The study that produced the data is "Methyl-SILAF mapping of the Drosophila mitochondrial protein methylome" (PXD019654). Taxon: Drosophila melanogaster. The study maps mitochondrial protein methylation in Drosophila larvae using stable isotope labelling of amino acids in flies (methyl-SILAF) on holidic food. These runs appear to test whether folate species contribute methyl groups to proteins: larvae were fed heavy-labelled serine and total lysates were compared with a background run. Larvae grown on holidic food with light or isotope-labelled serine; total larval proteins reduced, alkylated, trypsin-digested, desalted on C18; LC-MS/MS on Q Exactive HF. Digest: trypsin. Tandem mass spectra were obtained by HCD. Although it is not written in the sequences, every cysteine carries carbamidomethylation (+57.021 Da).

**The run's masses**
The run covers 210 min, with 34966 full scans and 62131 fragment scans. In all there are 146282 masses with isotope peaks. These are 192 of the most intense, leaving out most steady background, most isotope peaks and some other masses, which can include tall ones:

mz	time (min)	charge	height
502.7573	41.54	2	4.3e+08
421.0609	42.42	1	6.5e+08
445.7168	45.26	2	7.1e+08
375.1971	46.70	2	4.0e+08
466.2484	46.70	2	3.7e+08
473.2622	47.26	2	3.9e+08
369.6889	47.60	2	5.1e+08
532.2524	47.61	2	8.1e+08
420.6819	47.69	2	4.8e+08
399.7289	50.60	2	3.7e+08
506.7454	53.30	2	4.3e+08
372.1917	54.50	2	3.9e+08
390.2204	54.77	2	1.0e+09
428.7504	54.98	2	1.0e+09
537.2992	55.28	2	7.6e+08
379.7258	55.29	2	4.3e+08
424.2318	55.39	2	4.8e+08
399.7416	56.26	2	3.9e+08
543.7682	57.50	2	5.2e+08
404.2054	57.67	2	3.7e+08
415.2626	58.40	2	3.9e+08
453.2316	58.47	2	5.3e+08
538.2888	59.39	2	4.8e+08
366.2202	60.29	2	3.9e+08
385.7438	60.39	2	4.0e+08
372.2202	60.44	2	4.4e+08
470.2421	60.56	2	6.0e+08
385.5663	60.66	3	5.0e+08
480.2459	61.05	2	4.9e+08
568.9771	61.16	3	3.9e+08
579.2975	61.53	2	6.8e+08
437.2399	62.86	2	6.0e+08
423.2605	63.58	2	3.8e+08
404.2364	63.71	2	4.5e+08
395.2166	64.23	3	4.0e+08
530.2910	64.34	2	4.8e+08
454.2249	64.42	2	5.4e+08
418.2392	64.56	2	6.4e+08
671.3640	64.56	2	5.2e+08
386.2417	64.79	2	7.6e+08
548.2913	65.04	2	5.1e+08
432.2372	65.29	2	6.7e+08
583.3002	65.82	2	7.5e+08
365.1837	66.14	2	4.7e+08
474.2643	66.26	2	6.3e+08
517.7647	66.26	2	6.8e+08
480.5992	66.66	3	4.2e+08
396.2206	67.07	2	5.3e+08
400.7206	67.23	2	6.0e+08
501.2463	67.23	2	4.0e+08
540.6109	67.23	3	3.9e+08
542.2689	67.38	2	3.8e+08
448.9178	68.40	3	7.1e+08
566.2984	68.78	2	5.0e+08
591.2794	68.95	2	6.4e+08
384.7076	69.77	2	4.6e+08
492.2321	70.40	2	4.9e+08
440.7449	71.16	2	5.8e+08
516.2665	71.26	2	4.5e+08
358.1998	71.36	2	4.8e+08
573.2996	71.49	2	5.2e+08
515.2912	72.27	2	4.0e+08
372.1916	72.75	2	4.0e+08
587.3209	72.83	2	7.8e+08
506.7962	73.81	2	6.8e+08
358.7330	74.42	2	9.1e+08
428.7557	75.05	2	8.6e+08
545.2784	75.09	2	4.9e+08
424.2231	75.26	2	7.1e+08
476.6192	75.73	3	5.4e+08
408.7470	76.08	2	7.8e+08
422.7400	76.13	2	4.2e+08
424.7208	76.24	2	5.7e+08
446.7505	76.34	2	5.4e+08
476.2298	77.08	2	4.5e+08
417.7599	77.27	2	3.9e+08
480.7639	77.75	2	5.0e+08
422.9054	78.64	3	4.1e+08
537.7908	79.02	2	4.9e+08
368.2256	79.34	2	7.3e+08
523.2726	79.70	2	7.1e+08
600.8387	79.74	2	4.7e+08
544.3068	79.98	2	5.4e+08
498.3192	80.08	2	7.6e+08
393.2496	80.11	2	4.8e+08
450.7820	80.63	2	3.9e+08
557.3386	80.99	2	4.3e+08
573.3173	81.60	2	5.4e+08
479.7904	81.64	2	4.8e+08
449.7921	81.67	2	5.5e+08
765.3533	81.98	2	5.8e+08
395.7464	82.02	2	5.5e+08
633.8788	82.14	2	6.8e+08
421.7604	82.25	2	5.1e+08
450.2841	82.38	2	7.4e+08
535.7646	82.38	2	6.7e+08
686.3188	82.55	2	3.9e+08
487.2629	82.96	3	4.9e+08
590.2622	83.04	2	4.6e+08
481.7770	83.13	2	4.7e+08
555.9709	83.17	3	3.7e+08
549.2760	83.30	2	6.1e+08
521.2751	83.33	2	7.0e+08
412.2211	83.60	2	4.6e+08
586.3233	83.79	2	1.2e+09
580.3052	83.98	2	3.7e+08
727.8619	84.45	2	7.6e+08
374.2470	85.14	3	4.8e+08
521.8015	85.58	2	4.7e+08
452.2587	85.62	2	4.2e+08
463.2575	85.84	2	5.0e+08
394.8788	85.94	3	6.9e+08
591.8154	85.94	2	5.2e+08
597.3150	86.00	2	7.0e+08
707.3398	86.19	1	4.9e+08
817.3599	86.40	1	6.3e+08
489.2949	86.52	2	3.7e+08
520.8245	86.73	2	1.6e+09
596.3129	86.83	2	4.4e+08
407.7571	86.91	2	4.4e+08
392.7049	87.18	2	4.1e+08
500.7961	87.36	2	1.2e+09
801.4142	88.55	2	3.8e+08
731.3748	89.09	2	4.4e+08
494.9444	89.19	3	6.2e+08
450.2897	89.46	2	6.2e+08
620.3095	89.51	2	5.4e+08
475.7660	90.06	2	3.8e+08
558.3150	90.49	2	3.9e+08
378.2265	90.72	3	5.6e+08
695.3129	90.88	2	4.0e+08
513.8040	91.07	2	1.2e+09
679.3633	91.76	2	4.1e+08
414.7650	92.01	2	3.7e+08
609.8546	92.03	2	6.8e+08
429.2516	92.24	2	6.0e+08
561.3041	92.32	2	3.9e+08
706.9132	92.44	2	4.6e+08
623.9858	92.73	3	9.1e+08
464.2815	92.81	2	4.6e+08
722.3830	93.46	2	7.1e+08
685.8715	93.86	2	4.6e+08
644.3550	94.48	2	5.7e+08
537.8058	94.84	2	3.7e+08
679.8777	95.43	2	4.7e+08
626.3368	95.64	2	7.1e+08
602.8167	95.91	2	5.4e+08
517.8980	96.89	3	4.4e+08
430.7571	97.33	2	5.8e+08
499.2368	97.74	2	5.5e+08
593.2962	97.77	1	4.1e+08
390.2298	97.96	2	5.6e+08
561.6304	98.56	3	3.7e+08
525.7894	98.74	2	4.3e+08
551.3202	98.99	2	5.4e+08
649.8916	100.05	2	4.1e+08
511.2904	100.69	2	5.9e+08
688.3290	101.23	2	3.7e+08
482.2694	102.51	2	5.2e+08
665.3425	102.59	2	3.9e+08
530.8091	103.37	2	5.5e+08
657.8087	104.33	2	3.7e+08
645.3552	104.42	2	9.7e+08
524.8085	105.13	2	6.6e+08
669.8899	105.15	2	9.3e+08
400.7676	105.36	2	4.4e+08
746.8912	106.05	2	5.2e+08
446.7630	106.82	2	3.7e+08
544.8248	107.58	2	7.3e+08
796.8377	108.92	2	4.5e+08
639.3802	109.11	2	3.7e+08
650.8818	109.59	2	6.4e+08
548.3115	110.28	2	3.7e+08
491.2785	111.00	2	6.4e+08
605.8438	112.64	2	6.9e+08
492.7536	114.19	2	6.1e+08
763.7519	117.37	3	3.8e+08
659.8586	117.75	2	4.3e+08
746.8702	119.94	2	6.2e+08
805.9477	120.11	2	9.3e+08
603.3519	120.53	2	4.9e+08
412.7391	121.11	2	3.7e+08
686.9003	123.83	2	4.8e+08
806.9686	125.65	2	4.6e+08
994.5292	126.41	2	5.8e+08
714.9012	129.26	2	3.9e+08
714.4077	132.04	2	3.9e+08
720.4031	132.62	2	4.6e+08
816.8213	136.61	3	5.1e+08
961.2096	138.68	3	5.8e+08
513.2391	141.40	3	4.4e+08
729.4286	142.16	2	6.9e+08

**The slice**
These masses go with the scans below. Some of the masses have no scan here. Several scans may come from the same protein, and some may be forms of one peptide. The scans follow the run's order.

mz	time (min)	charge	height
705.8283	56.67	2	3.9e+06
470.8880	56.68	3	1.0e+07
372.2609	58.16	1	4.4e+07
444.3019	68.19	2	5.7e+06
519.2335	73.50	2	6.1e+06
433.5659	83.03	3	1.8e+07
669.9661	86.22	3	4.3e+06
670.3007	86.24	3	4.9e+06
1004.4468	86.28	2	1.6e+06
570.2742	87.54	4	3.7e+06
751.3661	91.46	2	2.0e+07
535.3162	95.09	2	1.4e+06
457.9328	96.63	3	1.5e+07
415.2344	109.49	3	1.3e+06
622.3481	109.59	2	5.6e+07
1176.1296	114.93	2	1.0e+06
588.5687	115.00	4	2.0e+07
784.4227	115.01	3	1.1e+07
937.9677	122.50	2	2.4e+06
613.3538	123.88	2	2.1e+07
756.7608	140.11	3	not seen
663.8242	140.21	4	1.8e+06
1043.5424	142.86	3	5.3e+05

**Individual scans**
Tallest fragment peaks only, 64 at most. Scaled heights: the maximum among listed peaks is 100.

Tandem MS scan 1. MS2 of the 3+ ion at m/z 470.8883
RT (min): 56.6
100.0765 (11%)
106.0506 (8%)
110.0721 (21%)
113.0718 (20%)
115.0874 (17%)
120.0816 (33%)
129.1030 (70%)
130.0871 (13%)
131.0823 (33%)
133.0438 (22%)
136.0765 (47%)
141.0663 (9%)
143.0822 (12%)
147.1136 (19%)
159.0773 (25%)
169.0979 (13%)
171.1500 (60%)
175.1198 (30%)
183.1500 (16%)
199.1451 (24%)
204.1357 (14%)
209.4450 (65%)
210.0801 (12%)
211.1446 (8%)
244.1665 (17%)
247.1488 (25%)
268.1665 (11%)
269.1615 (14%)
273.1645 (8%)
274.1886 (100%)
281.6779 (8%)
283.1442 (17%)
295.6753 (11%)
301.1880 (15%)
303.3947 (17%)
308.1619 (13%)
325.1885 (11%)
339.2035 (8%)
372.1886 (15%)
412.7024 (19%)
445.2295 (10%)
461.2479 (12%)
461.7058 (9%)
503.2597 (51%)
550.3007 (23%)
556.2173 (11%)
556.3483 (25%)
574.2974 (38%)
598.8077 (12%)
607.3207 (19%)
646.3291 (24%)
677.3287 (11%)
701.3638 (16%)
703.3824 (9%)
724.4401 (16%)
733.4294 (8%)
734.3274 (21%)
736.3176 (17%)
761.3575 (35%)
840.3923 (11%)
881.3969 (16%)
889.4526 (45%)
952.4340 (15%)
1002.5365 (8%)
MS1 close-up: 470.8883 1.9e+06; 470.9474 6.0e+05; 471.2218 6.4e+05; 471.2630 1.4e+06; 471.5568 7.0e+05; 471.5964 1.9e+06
Interpreted peaks: 120.0816 is Imm-F; 131.0823 is a2; 133.0438 is Imm-C(cam); 141.0663 is b2-18; 159.0773 is b2; 175.1198 is y1; 274.1886 is y2; 372.1886 is y3-17; 503.2597 is y5; 574.2974 is y6; 677.3287 is b7; 734.3274 is y7; 881.3969 is y8; 952.4340 is y9
Call: GTGDKAFCAGGDVR
Certainty: near certain
Protein: 3-hydroxyisobutyryl-CoA hydrolase, mitochondrial (Hibch, Q86BP1)
Likely co-fragmented peptide: VVNPIKDGQSQAR (3+, m/z 471.26): 199.1451 is b2; 461.2479 is y4; 646.3291 is y6; 761.3575 is y7; 889.4526 is y8; 1002.5365 is y9

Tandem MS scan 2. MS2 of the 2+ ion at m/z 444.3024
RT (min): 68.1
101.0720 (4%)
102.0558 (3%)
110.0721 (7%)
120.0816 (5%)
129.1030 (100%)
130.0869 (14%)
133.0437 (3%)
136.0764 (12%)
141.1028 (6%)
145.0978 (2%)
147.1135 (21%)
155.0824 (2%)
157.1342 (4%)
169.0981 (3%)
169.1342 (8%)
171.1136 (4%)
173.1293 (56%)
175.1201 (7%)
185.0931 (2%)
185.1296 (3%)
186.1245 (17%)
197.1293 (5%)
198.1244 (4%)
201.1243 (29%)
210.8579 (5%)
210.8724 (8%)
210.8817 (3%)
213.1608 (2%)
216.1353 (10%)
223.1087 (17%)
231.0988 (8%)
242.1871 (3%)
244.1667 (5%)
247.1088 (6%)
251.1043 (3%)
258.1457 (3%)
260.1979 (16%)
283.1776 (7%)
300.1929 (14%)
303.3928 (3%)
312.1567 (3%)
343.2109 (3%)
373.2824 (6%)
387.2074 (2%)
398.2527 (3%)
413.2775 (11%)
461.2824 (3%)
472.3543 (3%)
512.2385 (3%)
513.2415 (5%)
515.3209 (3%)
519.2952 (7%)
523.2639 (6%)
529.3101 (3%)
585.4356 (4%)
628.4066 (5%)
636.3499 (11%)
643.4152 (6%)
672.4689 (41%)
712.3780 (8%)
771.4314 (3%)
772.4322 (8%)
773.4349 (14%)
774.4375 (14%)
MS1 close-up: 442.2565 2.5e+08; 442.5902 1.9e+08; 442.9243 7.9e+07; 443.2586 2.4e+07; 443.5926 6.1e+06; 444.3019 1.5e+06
Interpreted peaks: 129.1030 is y1-18; 130.0869 is y1-17; 147.1135 is y1; 198.1244 is b2-18; 216.1353 is b2; 242.1871 is y2-18; 260.1979 is y2; 300.1929 is internal-SLV; 373.2824 is y3; 413.2775 is internal-SLVI; 472.3543 is y4; 515.3209 is b5; 585.4356 is y5; 628.4066 is b6; 672.4689 is y6
Call: SKSLVIIK
Certainty: near certain
Protein: 3-hydroxyisobutyryl-CoA hydrolase, mitochondrial (Hibch, Q86BP1)

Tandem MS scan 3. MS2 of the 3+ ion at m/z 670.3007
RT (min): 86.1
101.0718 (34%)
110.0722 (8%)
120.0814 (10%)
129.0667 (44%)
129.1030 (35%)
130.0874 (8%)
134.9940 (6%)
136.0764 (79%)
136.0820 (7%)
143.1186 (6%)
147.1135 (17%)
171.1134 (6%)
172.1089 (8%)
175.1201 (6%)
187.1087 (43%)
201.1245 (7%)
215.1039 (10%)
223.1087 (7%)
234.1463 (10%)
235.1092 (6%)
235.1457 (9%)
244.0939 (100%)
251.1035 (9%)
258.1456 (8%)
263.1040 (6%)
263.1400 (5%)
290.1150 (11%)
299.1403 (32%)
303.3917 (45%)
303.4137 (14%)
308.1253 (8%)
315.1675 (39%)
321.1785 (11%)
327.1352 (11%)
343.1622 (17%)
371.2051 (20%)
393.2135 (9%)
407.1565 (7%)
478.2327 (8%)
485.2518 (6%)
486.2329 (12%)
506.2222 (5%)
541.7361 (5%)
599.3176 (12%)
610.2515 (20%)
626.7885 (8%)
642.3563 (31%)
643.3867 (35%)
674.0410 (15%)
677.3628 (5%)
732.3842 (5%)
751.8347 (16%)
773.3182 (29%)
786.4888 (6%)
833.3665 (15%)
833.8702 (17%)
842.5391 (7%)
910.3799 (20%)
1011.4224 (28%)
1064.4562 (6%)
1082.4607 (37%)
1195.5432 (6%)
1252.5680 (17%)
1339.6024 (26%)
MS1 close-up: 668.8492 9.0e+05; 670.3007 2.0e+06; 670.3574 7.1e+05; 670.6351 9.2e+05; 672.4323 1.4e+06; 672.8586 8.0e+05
Interpreted peaks: 101.0718 is a2; 110.0722 is Imm-H; 129.0667 is b2; 129.1030 is y1-18; 130.0874 is y1-17; 136.0764 is Imm-Y; 143.1186 is internal-GI-28; 147.1135 is y1; 171.1134 is internal-GI; 187.1087 is internal-DV-28; 215.1039 is internal-DV; 223.1087 is internal-YS-28; 234.1463 is y2; 235.1457 is internal-VY-28; 244.0939 is b3; 251.1035 is internal-YS; 258.1456 is internal-SGI; 263.1400 is internal-VY; 290.1150 is internal-YSG-18; 299.1403 is internal-YY-28; 308.1253 is internal-YSG; 315.1675 is a4; 321.1785 is y3; 327.1352 is internal-YY; 343.1622 is b4; 478.2327 is a5; 506.2222 is b5; 541.7361 is y9^2+; 610.2515 is y5; 626.7885 is y11^2+; 751.8347 is y13^2+; 773.3182 is y6; 833.3665 is y14^2+; 833.8702 is y14^2+ iso1; 910.3799 is y7; 1011.4224 is y8; 1064.4562 is y9-18; 1082.4607 is y9; 1195.5432 is y10; 1252.5680 is y11; 1339.6024 is y12
Call: GADVYYSGIATHYCESSK isolated at M+1
Certainty: near certain
Protein: 3-hydroxyisobutyryl-CoA hydrolase, mitochondrial (Hibch, Q86BP1)

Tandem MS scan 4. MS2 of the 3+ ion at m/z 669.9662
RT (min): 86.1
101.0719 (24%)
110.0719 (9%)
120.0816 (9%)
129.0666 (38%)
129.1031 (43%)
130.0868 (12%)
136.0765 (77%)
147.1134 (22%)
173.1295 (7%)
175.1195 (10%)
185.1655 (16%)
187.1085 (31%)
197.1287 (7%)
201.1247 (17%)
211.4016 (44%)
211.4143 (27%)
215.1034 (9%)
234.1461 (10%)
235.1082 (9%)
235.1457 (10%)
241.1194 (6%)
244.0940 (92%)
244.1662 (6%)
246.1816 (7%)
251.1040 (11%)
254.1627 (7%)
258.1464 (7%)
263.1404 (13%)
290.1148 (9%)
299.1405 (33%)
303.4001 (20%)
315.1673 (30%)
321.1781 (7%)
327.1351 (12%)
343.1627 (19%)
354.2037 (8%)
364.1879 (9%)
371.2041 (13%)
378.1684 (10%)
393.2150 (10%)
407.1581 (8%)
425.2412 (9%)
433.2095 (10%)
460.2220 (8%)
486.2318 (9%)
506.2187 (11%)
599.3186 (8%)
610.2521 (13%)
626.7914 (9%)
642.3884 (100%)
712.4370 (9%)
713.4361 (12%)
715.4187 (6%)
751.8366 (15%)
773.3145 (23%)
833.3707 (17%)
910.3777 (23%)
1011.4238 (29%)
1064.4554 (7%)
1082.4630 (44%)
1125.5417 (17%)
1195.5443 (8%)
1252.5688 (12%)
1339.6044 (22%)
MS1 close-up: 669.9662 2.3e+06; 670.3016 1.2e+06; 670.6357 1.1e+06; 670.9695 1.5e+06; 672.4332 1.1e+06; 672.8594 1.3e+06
Interpreted peaks: 101.0719 is a2; 110.0719 is Imm-H; 129.0666 is b2; 129.1031 is y1-18; 130.0868 is y1-17; 136.0765 is Imm-Y; 147.1134 is y1; 187.1085 is internal-DV-28; 215.1034 is internal-DV; 234.1461 is y2; 235.1457 is internal-VY-28; 244.0940 is b3; 251.1040 is internal-YS; 258.1464 is internal-SGI; 263.1404 is internal-VY; 299.1405 is internal-YY-28; 315.1673 is a4; 321.1781 is y3; 327.1351 is internal-YY; 343.1627 is b4; 378.1684 is internal-DVY; 610.2521 is y5; 626.7914 is y11^2+; 751.8366 is y13^2+; 773.3145 is y6; 833.3707 is y14^2+; 910.3777 is y7; 1011.4238 is y8; 1064.4554 is y9-18; 1082.4630 is y9; 1195.5443 is y10; 1252.5688 is y11; 1339.6044 is y12
Call: GADVYYSGIATHYCESSK
Certainty: near certain
Protein: 3-hydroxyisobutyryl-CoA hydrolase, mitochondrial (Hibch, Q86BP1)

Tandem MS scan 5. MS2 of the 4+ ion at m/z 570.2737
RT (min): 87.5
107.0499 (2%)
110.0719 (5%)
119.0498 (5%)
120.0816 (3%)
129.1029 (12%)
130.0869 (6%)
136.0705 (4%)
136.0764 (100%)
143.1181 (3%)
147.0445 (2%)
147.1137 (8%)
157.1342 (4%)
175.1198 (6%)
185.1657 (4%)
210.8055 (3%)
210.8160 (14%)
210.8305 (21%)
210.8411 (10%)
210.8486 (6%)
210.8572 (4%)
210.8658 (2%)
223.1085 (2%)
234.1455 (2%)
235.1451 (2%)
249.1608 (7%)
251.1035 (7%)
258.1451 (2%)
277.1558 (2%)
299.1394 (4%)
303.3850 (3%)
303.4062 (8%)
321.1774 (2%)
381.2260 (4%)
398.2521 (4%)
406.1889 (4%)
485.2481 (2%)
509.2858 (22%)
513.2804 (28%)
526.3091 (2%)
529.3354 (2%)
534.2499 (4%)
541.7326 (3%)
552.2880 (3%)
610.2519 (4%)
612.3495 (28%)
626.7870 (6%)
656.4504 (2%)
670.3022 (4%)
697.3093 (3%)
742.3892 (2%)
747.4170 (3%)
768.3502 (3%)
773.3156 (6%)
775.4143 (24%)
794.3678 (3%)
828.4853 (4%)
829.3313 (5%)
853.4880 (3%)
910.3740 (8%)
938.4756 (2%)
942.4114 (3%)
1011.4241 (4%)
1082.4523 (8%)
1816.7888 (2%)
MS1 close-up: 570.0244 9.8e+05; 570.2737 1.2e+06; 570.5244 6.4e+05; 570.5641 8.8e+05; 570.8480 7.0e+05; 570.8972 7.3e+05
Interpreted peaks: 110.0719 is Imm-H; 129.1029 is y1-18; 130.0869 is y1-17; 136.0764 is Imm-Y; 147.1137 is y1; 223.1085 is internal-YS-28; 234.1455 is y2; 251.1035 is internal-YS; 258.1451 is internal-SGI; 321.1774 is y3; 381.2260 is b4-17; 398.2521 is b4; 513.2804 is b5; 541.7326 is y9^2+; 610.2519 is y5; 612.3495 is b6; 626.7870 is y11^2+; 670.3022 is y12^2+; 747.4170 is a7; 773.3156 is y6; 775.4143 is b7; 910.3740 is y7; 938.4756 is b8; 1011.4241 is y8; 1082.4523 is y9
Call: LRGADVYYSGIATHYCESSK isolated at M+1
Certainty: near certain
Protein: 3-hydroxyisobutyryl-CoA hydrolase, mitochondrial (Hibch, Q86BP1)

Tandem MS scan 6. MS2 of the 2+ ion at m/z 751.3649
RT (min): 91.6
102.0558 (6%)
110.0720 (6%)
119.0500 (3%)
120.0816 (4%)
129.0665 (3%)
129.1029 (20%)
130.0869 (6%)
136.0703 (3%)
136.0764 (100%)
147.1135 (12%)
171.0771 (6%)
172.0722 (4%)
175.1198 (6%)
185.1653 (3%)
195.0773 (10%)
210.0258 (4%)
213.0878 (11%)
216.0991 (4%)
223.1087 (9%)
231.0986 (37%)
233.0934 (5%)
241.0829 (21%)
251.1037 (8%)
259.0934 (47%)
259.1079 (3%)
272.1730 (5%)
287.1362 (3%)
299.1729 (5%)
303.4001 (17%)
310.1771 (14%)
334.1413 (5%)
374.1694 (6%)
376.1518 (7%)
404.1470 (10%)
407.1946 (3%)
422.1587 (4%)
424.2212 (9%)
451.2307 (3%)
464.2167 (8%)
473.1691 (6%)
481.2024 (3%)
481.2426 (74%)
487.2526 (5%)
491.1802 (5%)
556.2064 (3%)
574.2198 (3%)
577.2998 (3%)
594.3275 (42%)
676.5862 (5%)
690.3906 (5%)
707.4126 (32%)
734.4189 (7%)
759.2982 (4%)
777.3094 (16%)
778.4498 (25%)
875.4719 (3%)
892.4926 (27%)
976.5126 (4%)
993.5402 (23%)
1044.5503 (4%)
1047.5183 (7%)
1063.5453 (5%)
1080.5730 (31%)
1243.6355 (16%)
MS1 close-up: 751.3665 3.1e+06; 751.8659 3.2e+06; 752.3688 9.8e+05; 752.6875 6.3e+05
Interpreted peaks: 102.0558 is a1; 129.1029 is y1-18; 130.0869 is y1-17; 136.0764 is Imm-Y; 147.1135 is y1; 172.0722 is internal-GN; 216.0991 is internal-TN; 223.1087 is internal-YS-28; 231.0986 is a2; 233.0934 is internal-YS-18; 241.0829 is b2-18; 251.1037 is internal-YS; 259.0934 is b2; 287.1362 is internal-TNA; 299.1729 is internal-NAL; 310.1771 is y2; 374.1694 is internal-STNA; 404.1470 is b3-18; 407.1946 is y3-17; 422.1587 is b3; 424.2212 is y3; 464.2167 is y4-17; 481.2426 is y4; 491.1802 is b4-18; 577.2998 is y5-17; 594.3275 is y5; 690.3906 is y6-17; 707.4126 is y6; 777.3094 is b7-18; 778.4498 is y7; 875.4719 is y8-17; 892.4926 is y8; 976.5126 is y9-17; 993.5402 is y9; 1063.5453 is y10-17; 1080.5730 is y10; 1243.6355 is y11
Call: EEYSTNALIGNYK
Certainty: near certain
Protein: 3-hydroxyisobutyryl-CoA hydrolase, mitochondrial (Hibch, Q86BP1)

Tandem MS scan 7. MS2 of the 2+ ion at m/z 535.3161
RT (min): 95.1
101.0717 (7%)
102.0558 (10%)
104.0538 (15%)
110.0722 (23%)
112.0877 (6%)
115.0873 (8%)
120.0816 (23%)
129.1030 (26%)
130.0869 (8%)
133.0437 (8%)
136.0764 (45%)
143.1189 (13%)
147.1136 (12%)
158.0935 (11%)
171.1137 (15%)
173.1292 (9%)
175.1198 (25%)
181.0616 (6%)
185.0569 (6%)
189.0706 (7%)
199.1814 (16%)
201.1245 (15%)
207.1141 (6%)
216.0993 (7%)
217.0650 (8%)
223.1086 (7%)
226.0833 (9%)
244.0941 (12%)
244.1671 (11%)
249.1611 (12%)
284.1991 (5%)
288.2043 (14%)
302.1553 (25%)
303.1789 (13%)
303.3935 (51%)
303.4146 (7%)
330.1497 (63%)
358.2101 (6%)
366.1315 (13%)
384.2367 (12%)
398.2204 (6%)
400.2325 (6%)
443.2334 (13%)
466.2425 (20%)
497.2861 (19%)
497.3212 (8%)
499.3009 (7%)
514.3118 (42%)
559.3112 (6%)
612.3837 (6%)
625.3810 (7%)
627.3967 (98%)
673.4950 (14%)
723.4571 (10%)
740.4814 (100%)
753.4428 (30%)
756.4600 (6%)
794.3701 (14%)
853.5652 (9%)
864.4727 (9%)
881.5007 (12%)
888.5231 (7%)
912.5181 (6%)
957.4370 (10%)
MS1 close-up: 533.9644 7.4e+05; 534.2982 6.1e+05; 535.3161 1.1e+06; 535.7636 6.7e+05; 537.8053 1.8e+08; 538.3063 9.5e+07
Interpreted peaks: 104.0538 is Imm-M; 112.0877 is Imm-R-17; 129.1030 is y1-18; 130.0869 is y1-17; 147.1136 is y1; 189.0706 is a2; 217.0650 is b2; 244.1671 is y2; 302.1553 is a3; 330.1497 is b3; 384.2367 is internal-LNR; 443.2334 is b4; 497.2861 is y4-17; 497.3212 is internal-ILNR; 514.3118 is y4; 627.3967 is y5; 723.4571 is y6-17; 740.4814 is y6; 853.5652 is y7
Call: (fo)-GMIILNRPK
Certainty: very likely
Protein: 3-hydroxyisobutyryl-CoA hydrolase, mitochondrial (Hibch, Q86BP1)

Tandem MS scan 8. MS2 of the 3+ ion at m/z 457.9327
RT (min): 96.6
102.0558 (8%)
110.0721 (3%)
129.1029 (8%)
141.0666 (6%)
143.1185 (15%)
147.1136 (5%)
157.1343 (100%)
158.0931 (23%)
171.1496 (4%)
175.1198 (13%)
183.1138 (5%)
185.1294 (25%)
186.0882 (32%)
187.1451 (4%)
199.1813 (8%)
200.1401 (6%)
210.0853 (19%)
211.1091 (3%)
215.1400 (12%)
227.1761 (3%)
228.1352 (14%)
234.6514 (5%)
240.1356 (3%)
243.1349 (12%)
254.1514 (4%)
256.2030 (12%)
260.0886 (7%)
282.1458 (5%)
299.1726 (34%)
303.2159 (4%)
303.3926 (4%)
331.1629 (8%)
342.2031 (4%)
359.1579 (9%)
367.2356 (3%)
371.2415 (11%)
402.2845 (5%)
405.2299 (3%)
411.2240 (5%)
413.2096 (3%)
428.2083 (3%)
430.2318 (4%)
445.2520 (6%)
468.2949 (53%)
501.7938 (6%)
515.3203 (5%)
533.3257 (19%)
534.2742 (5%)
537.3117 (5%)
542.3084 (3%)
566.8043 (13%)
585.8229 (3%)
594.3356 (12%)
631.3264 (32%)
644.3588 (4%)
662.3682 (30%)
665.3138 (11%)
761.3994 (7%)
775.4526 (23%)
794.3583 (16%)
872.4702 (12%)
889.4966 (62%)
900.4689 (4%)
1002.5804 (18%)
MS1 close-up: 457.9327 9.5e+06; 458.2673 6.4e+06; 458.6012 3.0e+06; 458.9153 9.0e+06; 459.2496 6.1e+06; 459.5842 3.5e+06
Interpreted peaks: 102.0558 is Imm-E; 129.1029 is y1-18; 147.1136 is y1; 157.1343 is a2; 158.0931 is internal-NA-28; 185.1294 is b2; 186.0882 is internal-NA; 200.1401 is internal-LN-28; 215.1400 is internal-LE-28; 228.1352 is internal-LN; 243.1349 is internal-LE; 282.1458 is b3-17; 299.1726 is b3; 303.2159 is y2; 402.2845 is y3; 445.2520 is y7^2+; 501.7938 is y8^2+; 533.3257 is y4; 537.3117 is y9^2+; 585.8229 is y10-17^2+; 594.3356 is y10^2+; 644.3588 is y5-18; 662.3682 is y5; 775.4526 is y6; 872.4702 is y7-17; 889.4966 is y7; 1002.5804 is y8
Call: ALNAINLEMVRK
Certainty: near certain
Protein: 3-hydroxyisobutyryl-CoA hydrolase, mitochondrial (Hibch, Q86BP1)

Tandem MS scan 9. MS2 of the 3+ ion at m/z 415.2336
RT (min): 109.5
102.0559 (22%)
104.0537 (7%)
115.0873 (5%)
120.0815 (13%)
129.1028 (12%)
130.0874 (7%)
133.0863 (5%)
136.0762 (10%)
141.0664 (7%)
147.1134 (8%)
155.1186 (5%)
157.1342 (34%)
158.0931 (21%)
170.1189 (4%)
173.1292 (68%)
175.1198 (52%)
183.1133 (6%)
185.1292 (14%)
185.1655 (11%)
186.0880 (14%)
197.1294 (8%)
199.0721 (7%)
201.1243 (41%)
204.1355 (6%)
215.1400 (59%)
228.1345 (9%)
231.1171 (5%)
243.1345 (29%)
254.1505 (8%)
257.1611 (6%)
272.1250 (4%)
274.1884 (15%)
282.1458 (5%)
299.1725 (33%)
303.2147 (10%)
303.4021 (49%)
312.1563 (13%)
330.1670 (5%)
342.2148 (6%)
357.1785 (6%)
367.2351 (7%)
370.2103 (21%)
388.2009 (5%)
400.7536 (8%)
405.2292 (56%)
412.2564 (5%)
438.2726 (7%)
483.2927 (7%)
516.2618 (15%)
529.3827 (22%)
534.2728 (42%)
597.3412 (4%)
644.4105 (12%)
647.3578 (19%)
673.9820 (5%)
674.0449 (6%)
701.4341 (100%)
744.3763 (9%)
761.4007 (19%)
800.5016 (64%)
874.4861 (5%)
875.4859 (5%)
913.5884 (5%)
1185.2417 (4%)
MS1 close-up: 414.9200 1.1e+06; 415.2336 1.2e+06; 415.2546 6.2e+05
Compared with scan 8, the neutral mass is about 128.10 Da lighter. The peaks in common include scan 8's b2 and b3. Moved by the same mass: that scan's y2 to 175.1198 (y1 here), y3 to 274.1884 (y2 here), y4 to 405.2292 (y3 here), y5 to 534.2728 (y4 here), y6 to 647.3578 (y5 here).
Interpreted peaks: 102.0559 is Imm-E; 104.0537 is Imm-M; 157.1342 is a2; 158.0931 is y1-17; 175.1198 is y1; 185.1292 is b2; 257.1611 is y2-17; 274.1884 is y2; 282.1458 is b3-17; 299.1725 is b3; 342.2148 is a4; 357.1785 is internal-NLE; 370.2103 is b4; 388.2009 is y3-17; 405.2292 is y3; 412.2564 is internal-LNAI; 483.2927 is b5; 516.2618 is y4-18; 534.2728 is y4; 597.3412 is b6; 647.3578 is y5; 744.3763 is y6-17; 761.4007 is y6; 874.4861 is y7; 875.4859 is y7 iso1
Call: ALNAINLEMVR
Certainty: near certain
Protein: 3-hydroxyisobutyryl-CoA hydrolase, mitochondrial (Hibch, Q86BP1)
Likely co-fragmented peptide: LESLVGDLIKR (3+, m/z 414.92): 243.1345 is b2; 303.2147 is y2; 330.1670 is b3; 529.3827 is y4; 644.4105 is y5; 701.4341 is y6; 800.5016 is y7; 913.5884 is y8

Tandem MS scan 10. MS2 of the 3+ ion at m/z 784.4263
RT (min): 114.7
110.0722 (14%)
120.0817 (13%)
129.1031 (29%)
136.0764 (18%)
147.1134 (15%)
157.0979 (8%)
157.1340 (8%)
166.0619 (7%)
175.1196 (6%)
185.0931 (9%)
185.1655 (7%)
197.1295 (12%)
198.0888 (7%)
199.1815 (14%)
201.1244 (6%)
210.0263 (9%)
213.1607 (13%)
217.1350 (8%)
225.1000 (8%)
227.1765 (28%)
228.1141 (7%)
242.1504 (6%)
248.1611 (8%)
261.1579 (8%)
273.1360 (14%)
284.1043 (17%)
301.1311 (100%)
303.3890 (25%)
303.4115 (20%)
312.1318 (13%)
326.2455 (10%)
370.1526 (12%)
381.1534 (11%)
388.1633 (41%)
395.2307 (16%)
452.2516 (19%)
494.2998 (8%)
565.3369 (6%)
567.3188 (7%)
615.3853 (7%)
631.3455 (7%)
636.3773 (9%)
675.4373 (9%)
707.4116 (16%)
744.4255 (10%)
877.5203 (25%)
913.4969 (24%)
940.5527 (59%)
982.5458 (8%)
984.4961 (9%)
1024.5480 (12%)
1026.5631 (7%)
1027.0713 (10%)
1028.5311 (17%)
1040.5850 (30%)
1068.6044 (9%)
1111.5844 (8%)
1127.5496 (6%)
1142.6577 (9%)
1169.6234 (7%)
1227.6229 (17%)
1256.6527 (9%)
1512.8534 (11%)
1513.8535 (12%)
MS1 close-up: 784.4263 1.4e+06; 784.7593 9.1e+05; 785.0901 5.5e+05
Interpreted peaks: 110.0722 is Imm-H; 120.0817 is Imm-F; 129.1031 is y1-18; 136.0764 is Imm-Y; 147.1134 is y1; 261.1579 is y2; 273.1360 is a2; 301.1311 is b2; 370.1526 is b3-18; 388.1633 is b3; 452.2516 is internal-PPEK; 567.3188 is internal-PVLEQ; 631.3455 is y5; 744.4255 is y6; 940.5527 is y8; 982.5458 is y17^2+; 1068.6044 is y9; 1512.8534 is y13; 1513.8535 is y13 iso1
Call: YHSPPEKPFSLQPVLEQINK
Certainty: very likely
Protein: 3-hydroxyisobutyryl-CoA hydrolase, mitochondrial (Hibch, Q86BP1)

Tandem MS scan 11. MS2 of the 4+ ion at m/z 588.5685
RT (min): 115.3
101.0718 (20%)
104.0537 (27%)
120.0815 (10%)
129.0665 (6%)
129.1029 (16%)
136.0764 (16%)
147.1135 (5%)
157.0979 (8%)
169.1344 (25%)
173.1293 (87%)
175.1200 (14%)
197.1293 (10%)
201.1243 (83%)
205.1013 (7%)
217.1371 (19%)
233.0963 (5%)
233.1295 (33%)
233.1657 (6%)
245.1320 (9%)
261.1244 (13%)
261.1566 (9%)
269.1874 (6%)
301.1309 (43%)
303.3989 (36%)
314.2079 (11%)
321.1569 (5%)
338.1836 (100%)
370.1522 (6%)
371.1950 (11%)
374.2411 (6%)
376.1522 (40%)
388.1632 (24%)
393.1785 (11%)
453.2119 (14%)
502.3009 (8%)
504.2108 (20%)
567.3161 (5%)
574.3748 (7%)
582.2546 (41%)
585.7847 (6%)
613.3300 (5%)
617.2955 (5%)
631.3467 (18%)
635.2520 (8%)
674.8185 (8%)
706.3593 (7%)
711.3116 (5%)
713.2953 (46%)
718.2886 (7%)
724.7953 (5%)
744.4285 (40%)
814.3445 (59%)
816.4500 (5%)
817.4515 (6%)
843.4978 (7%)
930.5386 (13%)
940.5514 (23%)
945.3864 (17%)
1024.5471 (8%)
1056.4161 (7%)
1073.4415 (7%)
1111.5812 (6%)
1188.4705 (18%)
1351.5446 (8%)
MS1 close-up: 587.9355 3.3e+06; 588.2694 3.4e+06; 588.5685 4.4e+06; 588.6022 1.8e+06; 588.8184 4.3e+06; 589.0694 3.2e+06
The same neutral mass as scan 10, in a different charge state. Shared peaks include that scan's b2, b3, y1, y2, y5, y6 and y8.
Interpreted peaks: 101.0718 is Imm-Q; 120.0815 is Imm-F; 129.1029 is y1-18; 136.0764 is Imm-Y; 147.1135 is y1; 261.1566 is y2; 301.1309 is b2; 370.1522 is b3-18; 371.1950 is internal-LEQ; 374.2411 is y3; 388.1632 is b3; 502.3009 is y4; 567.3161 is internal-PVLEQ; 585.7847 is b10^2+; 613.3300 is y5-18; 631.3467 is y5; 706.3593 is b12^2+; 711.3116 is b6; 744.4285 is y6; 843.4978 is y7; 940.5514 is y8
Call: YHSPPEKPFSLQPVLEQINK
Certainty: near certain
Protein: 3-hydroxyisobutyryl-CoA hydrolase, mitochondrial (Hibch, Q86BP1)
Likely co-fragmented peptide: SLLPYDQMTMEDYR (3+, m/z 587.94): 175.1200 is y1; 201.1243 is b2; 314.2079 is b3; 338.1836 is y2; 453.2119 is y3; 582.2546 is y4; 713.2953 is y5; 814.3445 is y6; 945.3864 is y7; 1073.4415 is y8; 1188.4705 is y9; 1351.5446 is y10

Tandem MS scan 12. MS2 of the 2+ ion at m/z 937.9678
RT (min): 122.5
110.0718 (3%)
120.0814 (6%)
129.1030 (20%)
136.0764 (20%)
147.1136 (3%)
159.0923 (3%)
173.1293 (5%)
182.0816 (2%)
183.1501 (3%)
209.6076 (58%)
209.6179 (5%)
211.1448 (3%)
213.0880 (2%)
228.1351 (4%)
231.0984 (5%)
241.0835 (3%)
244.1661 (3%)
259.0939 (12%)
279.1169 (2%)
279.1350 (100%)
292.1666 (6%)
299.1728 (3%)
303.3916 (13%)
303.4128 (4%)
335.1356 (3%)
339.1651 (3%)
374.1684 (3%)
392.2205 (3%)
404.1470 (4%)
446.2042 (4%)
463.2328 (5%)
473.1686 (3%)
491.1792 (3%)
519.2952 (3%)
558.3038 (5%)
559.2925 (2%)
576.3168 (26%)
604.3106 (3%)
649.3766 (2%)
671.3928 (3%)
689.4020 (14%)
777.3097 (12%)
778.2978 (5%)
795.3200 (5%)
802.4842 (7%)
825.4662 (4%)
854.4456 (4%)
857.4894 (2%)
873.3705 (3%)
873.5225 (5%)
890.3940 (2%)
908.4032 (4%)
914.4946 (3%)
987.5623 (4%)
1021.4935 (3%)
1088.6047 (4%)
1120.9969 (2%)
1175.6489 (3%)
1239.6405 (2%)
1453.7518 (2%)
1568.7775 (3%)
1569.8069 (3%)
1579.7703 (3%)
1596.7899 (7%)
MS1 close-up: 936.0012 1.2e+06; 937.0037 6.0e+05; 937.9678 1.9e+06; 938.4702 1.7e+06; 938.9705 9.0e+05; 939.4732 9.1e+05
Interpreted peaks: 136.0764 is Imm-Y; 182.0816 is y1; 183.1501 is internal-IP-28; 211.1448 is internal-IP; 231.0984 is a2; 241.0835 is b2-18; 259.0939 is b2; 279.1350 is y2; 292.1666 is internal-YK; 299.1728 is internal-NAL; 335.1356 is internal-GNY; 374.1684 is internal-STNA; 392.2205 is y3; 404.1470 is b3-18; 463.2328 is internal-GNYK; 491.1792 is b4-18; 519.2952 is internal-NYKI; 777.3097 is b7-18; 778.2978 is b7-17; 795.3200 is b7; 854.4456 is y7; 890.3940 is b8-18; 908.4032 is b8; 1021.4935 is b9; 1579.7703 is b14-17; 1596.7899 is b14
Call: EEYSTNALIGNYKIPY
Certainty: near certain
Protein: 3-hydroxyisobutyryl-CoA hydrolase, mitochondrial (Hibch, Q86BP1)

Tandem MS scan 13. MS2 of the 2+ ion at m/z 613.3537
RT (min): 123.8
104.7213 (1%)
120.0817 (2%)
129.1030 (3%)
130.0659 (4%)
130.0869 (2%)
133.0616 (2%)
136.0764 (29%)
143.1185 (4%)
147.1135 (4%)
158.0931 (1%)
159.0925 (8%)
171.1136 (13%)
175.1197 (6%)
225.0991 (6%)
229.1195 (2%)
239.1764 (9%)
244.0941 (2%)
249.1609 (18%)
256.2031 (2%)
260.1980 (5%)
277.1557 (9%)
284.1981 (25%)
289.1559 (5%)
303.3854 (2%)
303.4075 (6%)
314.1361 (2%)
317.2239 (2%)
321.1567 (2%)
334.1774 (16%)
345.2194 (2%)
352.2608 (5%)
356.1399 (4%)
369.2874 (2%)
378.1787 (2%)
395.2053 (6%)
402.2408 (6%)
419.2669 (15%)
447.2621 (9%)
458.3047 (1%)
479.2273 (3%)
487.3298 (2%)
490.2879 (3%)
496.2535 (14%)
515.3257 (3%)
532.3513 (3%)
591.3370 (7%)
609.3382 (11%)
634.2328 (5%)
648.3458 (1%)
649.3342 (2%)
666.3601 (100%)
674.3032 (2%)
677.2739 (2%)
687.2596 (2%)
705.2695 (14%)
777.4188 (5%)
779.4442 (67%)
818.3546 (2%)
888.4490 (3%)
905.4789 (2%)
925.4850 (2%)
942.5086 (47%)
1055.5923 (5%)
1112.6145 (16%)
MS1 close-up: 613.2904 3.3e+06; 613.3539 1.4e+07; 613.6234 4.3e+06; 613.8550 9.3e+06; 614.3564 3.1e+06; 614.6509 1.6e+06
Interpreted peaks: 136.0764 is Imm-Y; 143.1185 is a2; 158.0931 is y1-17; 171.1136 is b2; 175.1197 is y1; 249.1609 is internal-LY-28; 256.2031 is a3; 277.1557 is internal-LY; 284.1981 is b3; 321.1567 is y2-17; 334.1774 is internal-GLY; 378.1787 is y3-17; 395.2053 is y3; 419.2669 is a4; 447.2621 is b4; 479.2273 is y4-17; 496.2535 is y4; 609.3382 is y5; 648.3458 is y6-18; 649.3342 is y6-17; 666.3601 is y6; 779.4442 is y7; 925.4850 is y8-17; 942.5086 is y8; 1055.5923 is y9; 1112.6145 is y10
Call: LGLYLGLTGYR
Certainty: near certain
Protein: 3-hydroxyisobutyryl-CoA hydrolase, mitochondrial (Hibch, Q86BP1)
Likely co-fragmented peptide: SHMYDALDQWTTELK (3+, m/z 613.29): 147.1135 is y1; 225.0991 is b2; 260.1980 is y2; 356.1399 is b3; 490.2879 is y4; 591.3370 is y5; 634.2328 is b5; 705.2695 is b6; 777.4188 is y6; 818.3546 is b7; 905.4789 is y7

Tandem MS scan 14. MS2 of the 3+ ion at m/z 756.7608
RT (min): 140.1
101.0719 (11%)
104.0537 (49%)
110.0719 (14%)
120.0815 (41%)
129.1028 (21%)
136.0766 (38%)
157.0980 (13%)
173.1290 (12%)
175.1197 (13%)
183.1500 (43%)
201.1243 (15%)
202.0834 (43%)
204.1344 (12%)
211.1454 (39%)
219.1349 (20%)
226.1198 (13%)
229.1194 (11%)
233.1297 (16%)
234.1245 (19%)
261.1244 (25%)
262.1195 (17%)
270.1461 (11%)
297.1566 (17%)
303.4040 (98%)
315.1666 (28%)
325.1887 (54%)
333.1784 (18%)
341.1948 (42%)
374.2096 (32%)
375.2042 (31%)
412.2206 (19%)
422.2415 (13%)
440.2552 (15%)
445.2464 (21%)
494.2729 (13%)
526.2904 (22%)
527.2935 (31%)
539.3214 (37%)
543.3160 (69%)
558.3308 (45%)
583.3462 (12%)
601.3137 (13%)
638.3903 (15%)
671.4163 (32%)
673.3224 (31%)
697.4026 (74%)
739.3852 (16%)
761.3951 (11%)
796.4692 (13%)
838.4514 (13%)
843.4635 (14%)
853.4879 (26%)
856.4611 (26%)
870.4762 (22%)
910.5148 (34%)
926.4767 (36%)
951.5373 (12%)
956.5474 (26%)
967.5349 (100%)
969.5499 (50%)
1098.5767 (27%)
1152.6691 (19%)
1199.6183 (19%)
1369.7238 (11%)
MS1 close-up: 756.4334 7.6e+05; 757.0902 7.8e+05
Interpreted peaks: 104.0537 is Imm-M; 110.0719 is Imm-H; 129.1028 is y1-18; 136.0766 is Imm-Y; 157.0980 is internal-GV; 173.1290 is internal-LS-28; 183.1500 is a2; 201.1243 is internal-LS; 204.1344 is y2; 211.1454 is b2; 229.1194 is internal-ID; 233.1297 is internal-PY-28; 261.1244 is internal-PY; 341.1948 is y3; 374.2096 is b3; 445.2464 is internal-PYIA; 527.2935 is y5; 558.3308 is b5; 671.4163 is b6; 697.4026 is y7; 796.4692 is y8; 853.4879 is y9; 910.5148 is y10; 956.5474 is b9; 967.5349 is y11; 1098.5767 is y12; 1152.6691 is b11-18; 1199.6183 is y13; 1369.7238 is y15
Call: IPYIAIIDGITMGGGVGLSVHGK
Certainty: very likely
Protein: 3-hydroxyisobutyryl-CoA hydrolase, mitochondrial (Hibch, Q86BP1)

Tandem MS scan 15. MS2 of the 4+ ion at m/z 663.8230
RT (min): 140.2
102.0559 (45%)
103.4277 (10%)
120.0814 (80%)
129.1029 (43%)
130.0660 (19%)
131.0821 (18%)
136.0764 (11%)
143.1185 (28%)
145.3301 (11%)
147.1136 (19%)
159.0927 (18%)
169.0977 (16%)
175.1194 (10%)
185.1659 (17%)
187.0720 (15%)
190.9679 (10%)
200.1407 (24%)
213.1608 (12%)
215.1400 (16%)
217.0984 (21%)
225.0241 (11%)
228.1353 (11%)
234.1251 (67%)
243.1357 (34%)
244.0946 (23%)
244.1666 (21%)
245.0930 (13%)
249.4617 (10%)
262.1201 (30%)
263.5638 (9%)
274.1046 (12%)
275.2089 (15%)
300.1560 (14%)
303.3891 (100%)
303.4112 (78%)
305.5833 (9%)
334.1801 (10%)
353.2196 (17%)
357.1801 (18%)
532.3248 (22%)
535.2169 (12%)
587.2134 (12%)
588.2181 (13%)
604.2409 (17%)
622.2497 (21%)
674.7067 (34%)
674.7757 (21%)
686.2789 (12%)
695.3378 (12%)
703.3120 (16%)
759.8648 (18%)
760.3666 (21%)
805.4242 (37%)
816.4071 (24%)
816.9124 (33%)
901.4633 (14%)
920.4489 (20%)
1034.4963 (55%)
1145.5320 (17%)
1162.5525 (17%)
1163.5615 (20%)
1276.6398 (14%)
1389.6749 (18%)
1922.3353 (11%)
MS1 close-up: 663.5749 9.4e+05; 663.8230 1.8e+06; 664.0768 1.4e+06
Interpreted peaks: 102.0559 is Imm-E; 120.0814 is Imm-F; 129.1029 is y1-18; 147.1136 is y1; 159.0927 is Imm-W; 234.1251 is a2; 245.0930 is b2-17; 262.1201 is b2; 274.1046 is internal-SAD; 275.2089 is y2; 300.1560 is internal-EGI; 357.1801 is internal-LEN; 532.3248 is y4; 535.2169 is b5; 604.2409 is b6-18; 622.2497 is b6; 695.3378 is y12^2+; 703.3120 is b7-18; 759.8648 is y13^2+; 760.3666 is y13^2+ iso1; 805.4242 is y7; 816.4071 is y14^2+; 816.9124 is y14^2+ iso1; 901.4633 is y16^2+; 920.4489 is y8; 1034.4963 is y9; 1145.5320 is y10-17; 1162.5525 is y10; 1163.5615 is y10 iso1; 1389.6749 is y12
Call: NFSADSVEGILENLQNDGSEWAKK isolated at M+1
Certainty: near certain
Protein: 3-hydroxyisobutyryl-CoA hydrolase, mitochondrial (Hibch, Q86BP1)

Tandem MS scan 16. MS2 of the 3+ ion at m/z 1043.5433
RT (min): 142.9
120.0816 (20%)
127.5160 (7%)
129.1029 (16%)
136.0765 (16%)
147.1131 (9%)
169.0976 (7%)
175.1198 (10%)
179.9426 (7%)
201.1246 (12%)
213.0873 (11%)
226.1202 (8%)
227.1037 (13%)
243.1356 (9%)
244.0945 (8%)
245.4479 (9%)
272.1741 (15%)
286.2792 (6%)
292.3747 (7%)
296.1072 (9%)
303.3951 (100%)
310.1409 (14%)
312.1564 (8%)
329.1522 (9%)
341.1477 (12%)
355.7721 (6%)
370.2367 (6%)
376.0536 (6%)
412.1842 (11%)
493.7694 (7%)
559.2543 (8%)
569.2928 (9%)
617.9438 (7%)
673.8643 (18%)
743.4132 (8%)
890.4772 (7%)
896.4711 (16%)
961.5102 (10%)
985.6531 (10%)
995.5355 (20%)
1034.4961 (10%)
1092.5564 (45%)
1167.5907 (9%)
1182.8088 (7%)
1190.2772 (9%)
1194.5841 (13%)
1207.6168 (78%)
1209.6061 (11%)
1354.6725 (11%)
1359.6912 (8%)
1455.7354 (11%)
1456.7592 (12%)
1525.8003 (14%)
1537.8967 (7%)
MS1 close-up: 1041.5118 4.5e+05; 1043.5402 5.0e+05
Interpreted peaks: 120.0816 is Imm-F; 136.0765 is Imm-Y; 175.1198 is y1; 272.1741 is y2; 312.1564 is internal-PDV; 569.2928 is internal-PETAIG; 743.4132 is b7; 890.4772 is b8; 896.4711 is y8; 961.5102 is b9; 995.5355 is y9; 1092.5564 is b10; 1207.6168 is y11; 1354.6725 is y12
Call: VASDRTLFAMPETAIGLFPDVGGSYFLPR isolated at M+1
Certainty: very likely
Protein: 3-hydroxyisobutyryl-CoA hydrolase, mitochondrial (Hibch, Q86BP1)

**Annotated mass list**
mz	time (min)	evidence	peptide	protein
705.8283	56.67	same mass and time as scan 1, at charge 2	GTGDKAFCAGGDVR	Hibch
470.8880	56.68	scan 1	GTGDKAFCAGGDVR	Hibch
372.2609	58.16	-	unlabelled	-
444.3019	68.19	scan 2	SKSLVIIK	Hibch
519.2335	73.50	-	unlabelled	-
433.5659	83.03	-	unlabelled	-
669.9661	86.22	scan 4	GADVYYSGIATHYCESSK	Hibch
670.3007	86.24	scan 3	GADVYYSGIATHYCESSK isolated at M+1	Hibch
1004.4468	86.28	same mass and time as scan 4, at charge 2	GADVYYSGIATHYCESSK	Hibch
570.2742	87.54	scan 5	LRGADVYYSGIATHYCESSK isolated at M+1	Hibch
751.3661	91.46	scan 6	EEYSTNALIGNYK	Hibch
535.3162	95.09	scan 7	(fo)-GMIILNRPK	Hibch
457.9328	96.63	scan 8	ALNAINLEMVRK	Hibch
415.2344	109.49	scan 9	ALNAINLEMVR	Hibch
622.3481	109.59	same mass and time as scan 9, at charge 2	ALNAINLEMVR	Hibch
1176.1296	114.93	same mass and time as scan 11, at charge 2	YHSPPEKPFSLQPVLEQINK	Hibch
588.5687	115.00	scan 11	YHSPPEKPFSLQPVLEQINK	Hibch
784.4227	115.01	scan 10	YHSPPEKPFSLQPVLEQINK	Hibch
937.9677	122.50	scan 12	EEYSTNALIGNYKIPY	Hibch
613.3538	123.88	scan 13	LGLYLGLTGYR	Hibch
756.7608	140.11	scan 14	IPYIAIIDGITMGGGVGLSVHGK	Hibch
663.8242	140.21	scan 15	NFSADSVEGILENLQNDGSEWAKK isolated at M+1	Hibch
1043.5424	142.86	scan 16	VASDRTLFAMPETAIGLFPDVGGSYFLPR isolated at M+1	Hibch

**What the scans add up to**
- Scans 1, 2, 3, 4, 5, 6, 7, 8, 9, 10, 11, 12, 13, 14, 15 and 16: 14 peptides of 3-hydroxyisobutyryl-CoA hydrolase, mitochondrial (Hibch, Q86BP1). These scans cover residues 56-76, 87-108, 125-160, 163-191, 196-226 and 250-293 of its 386 residues.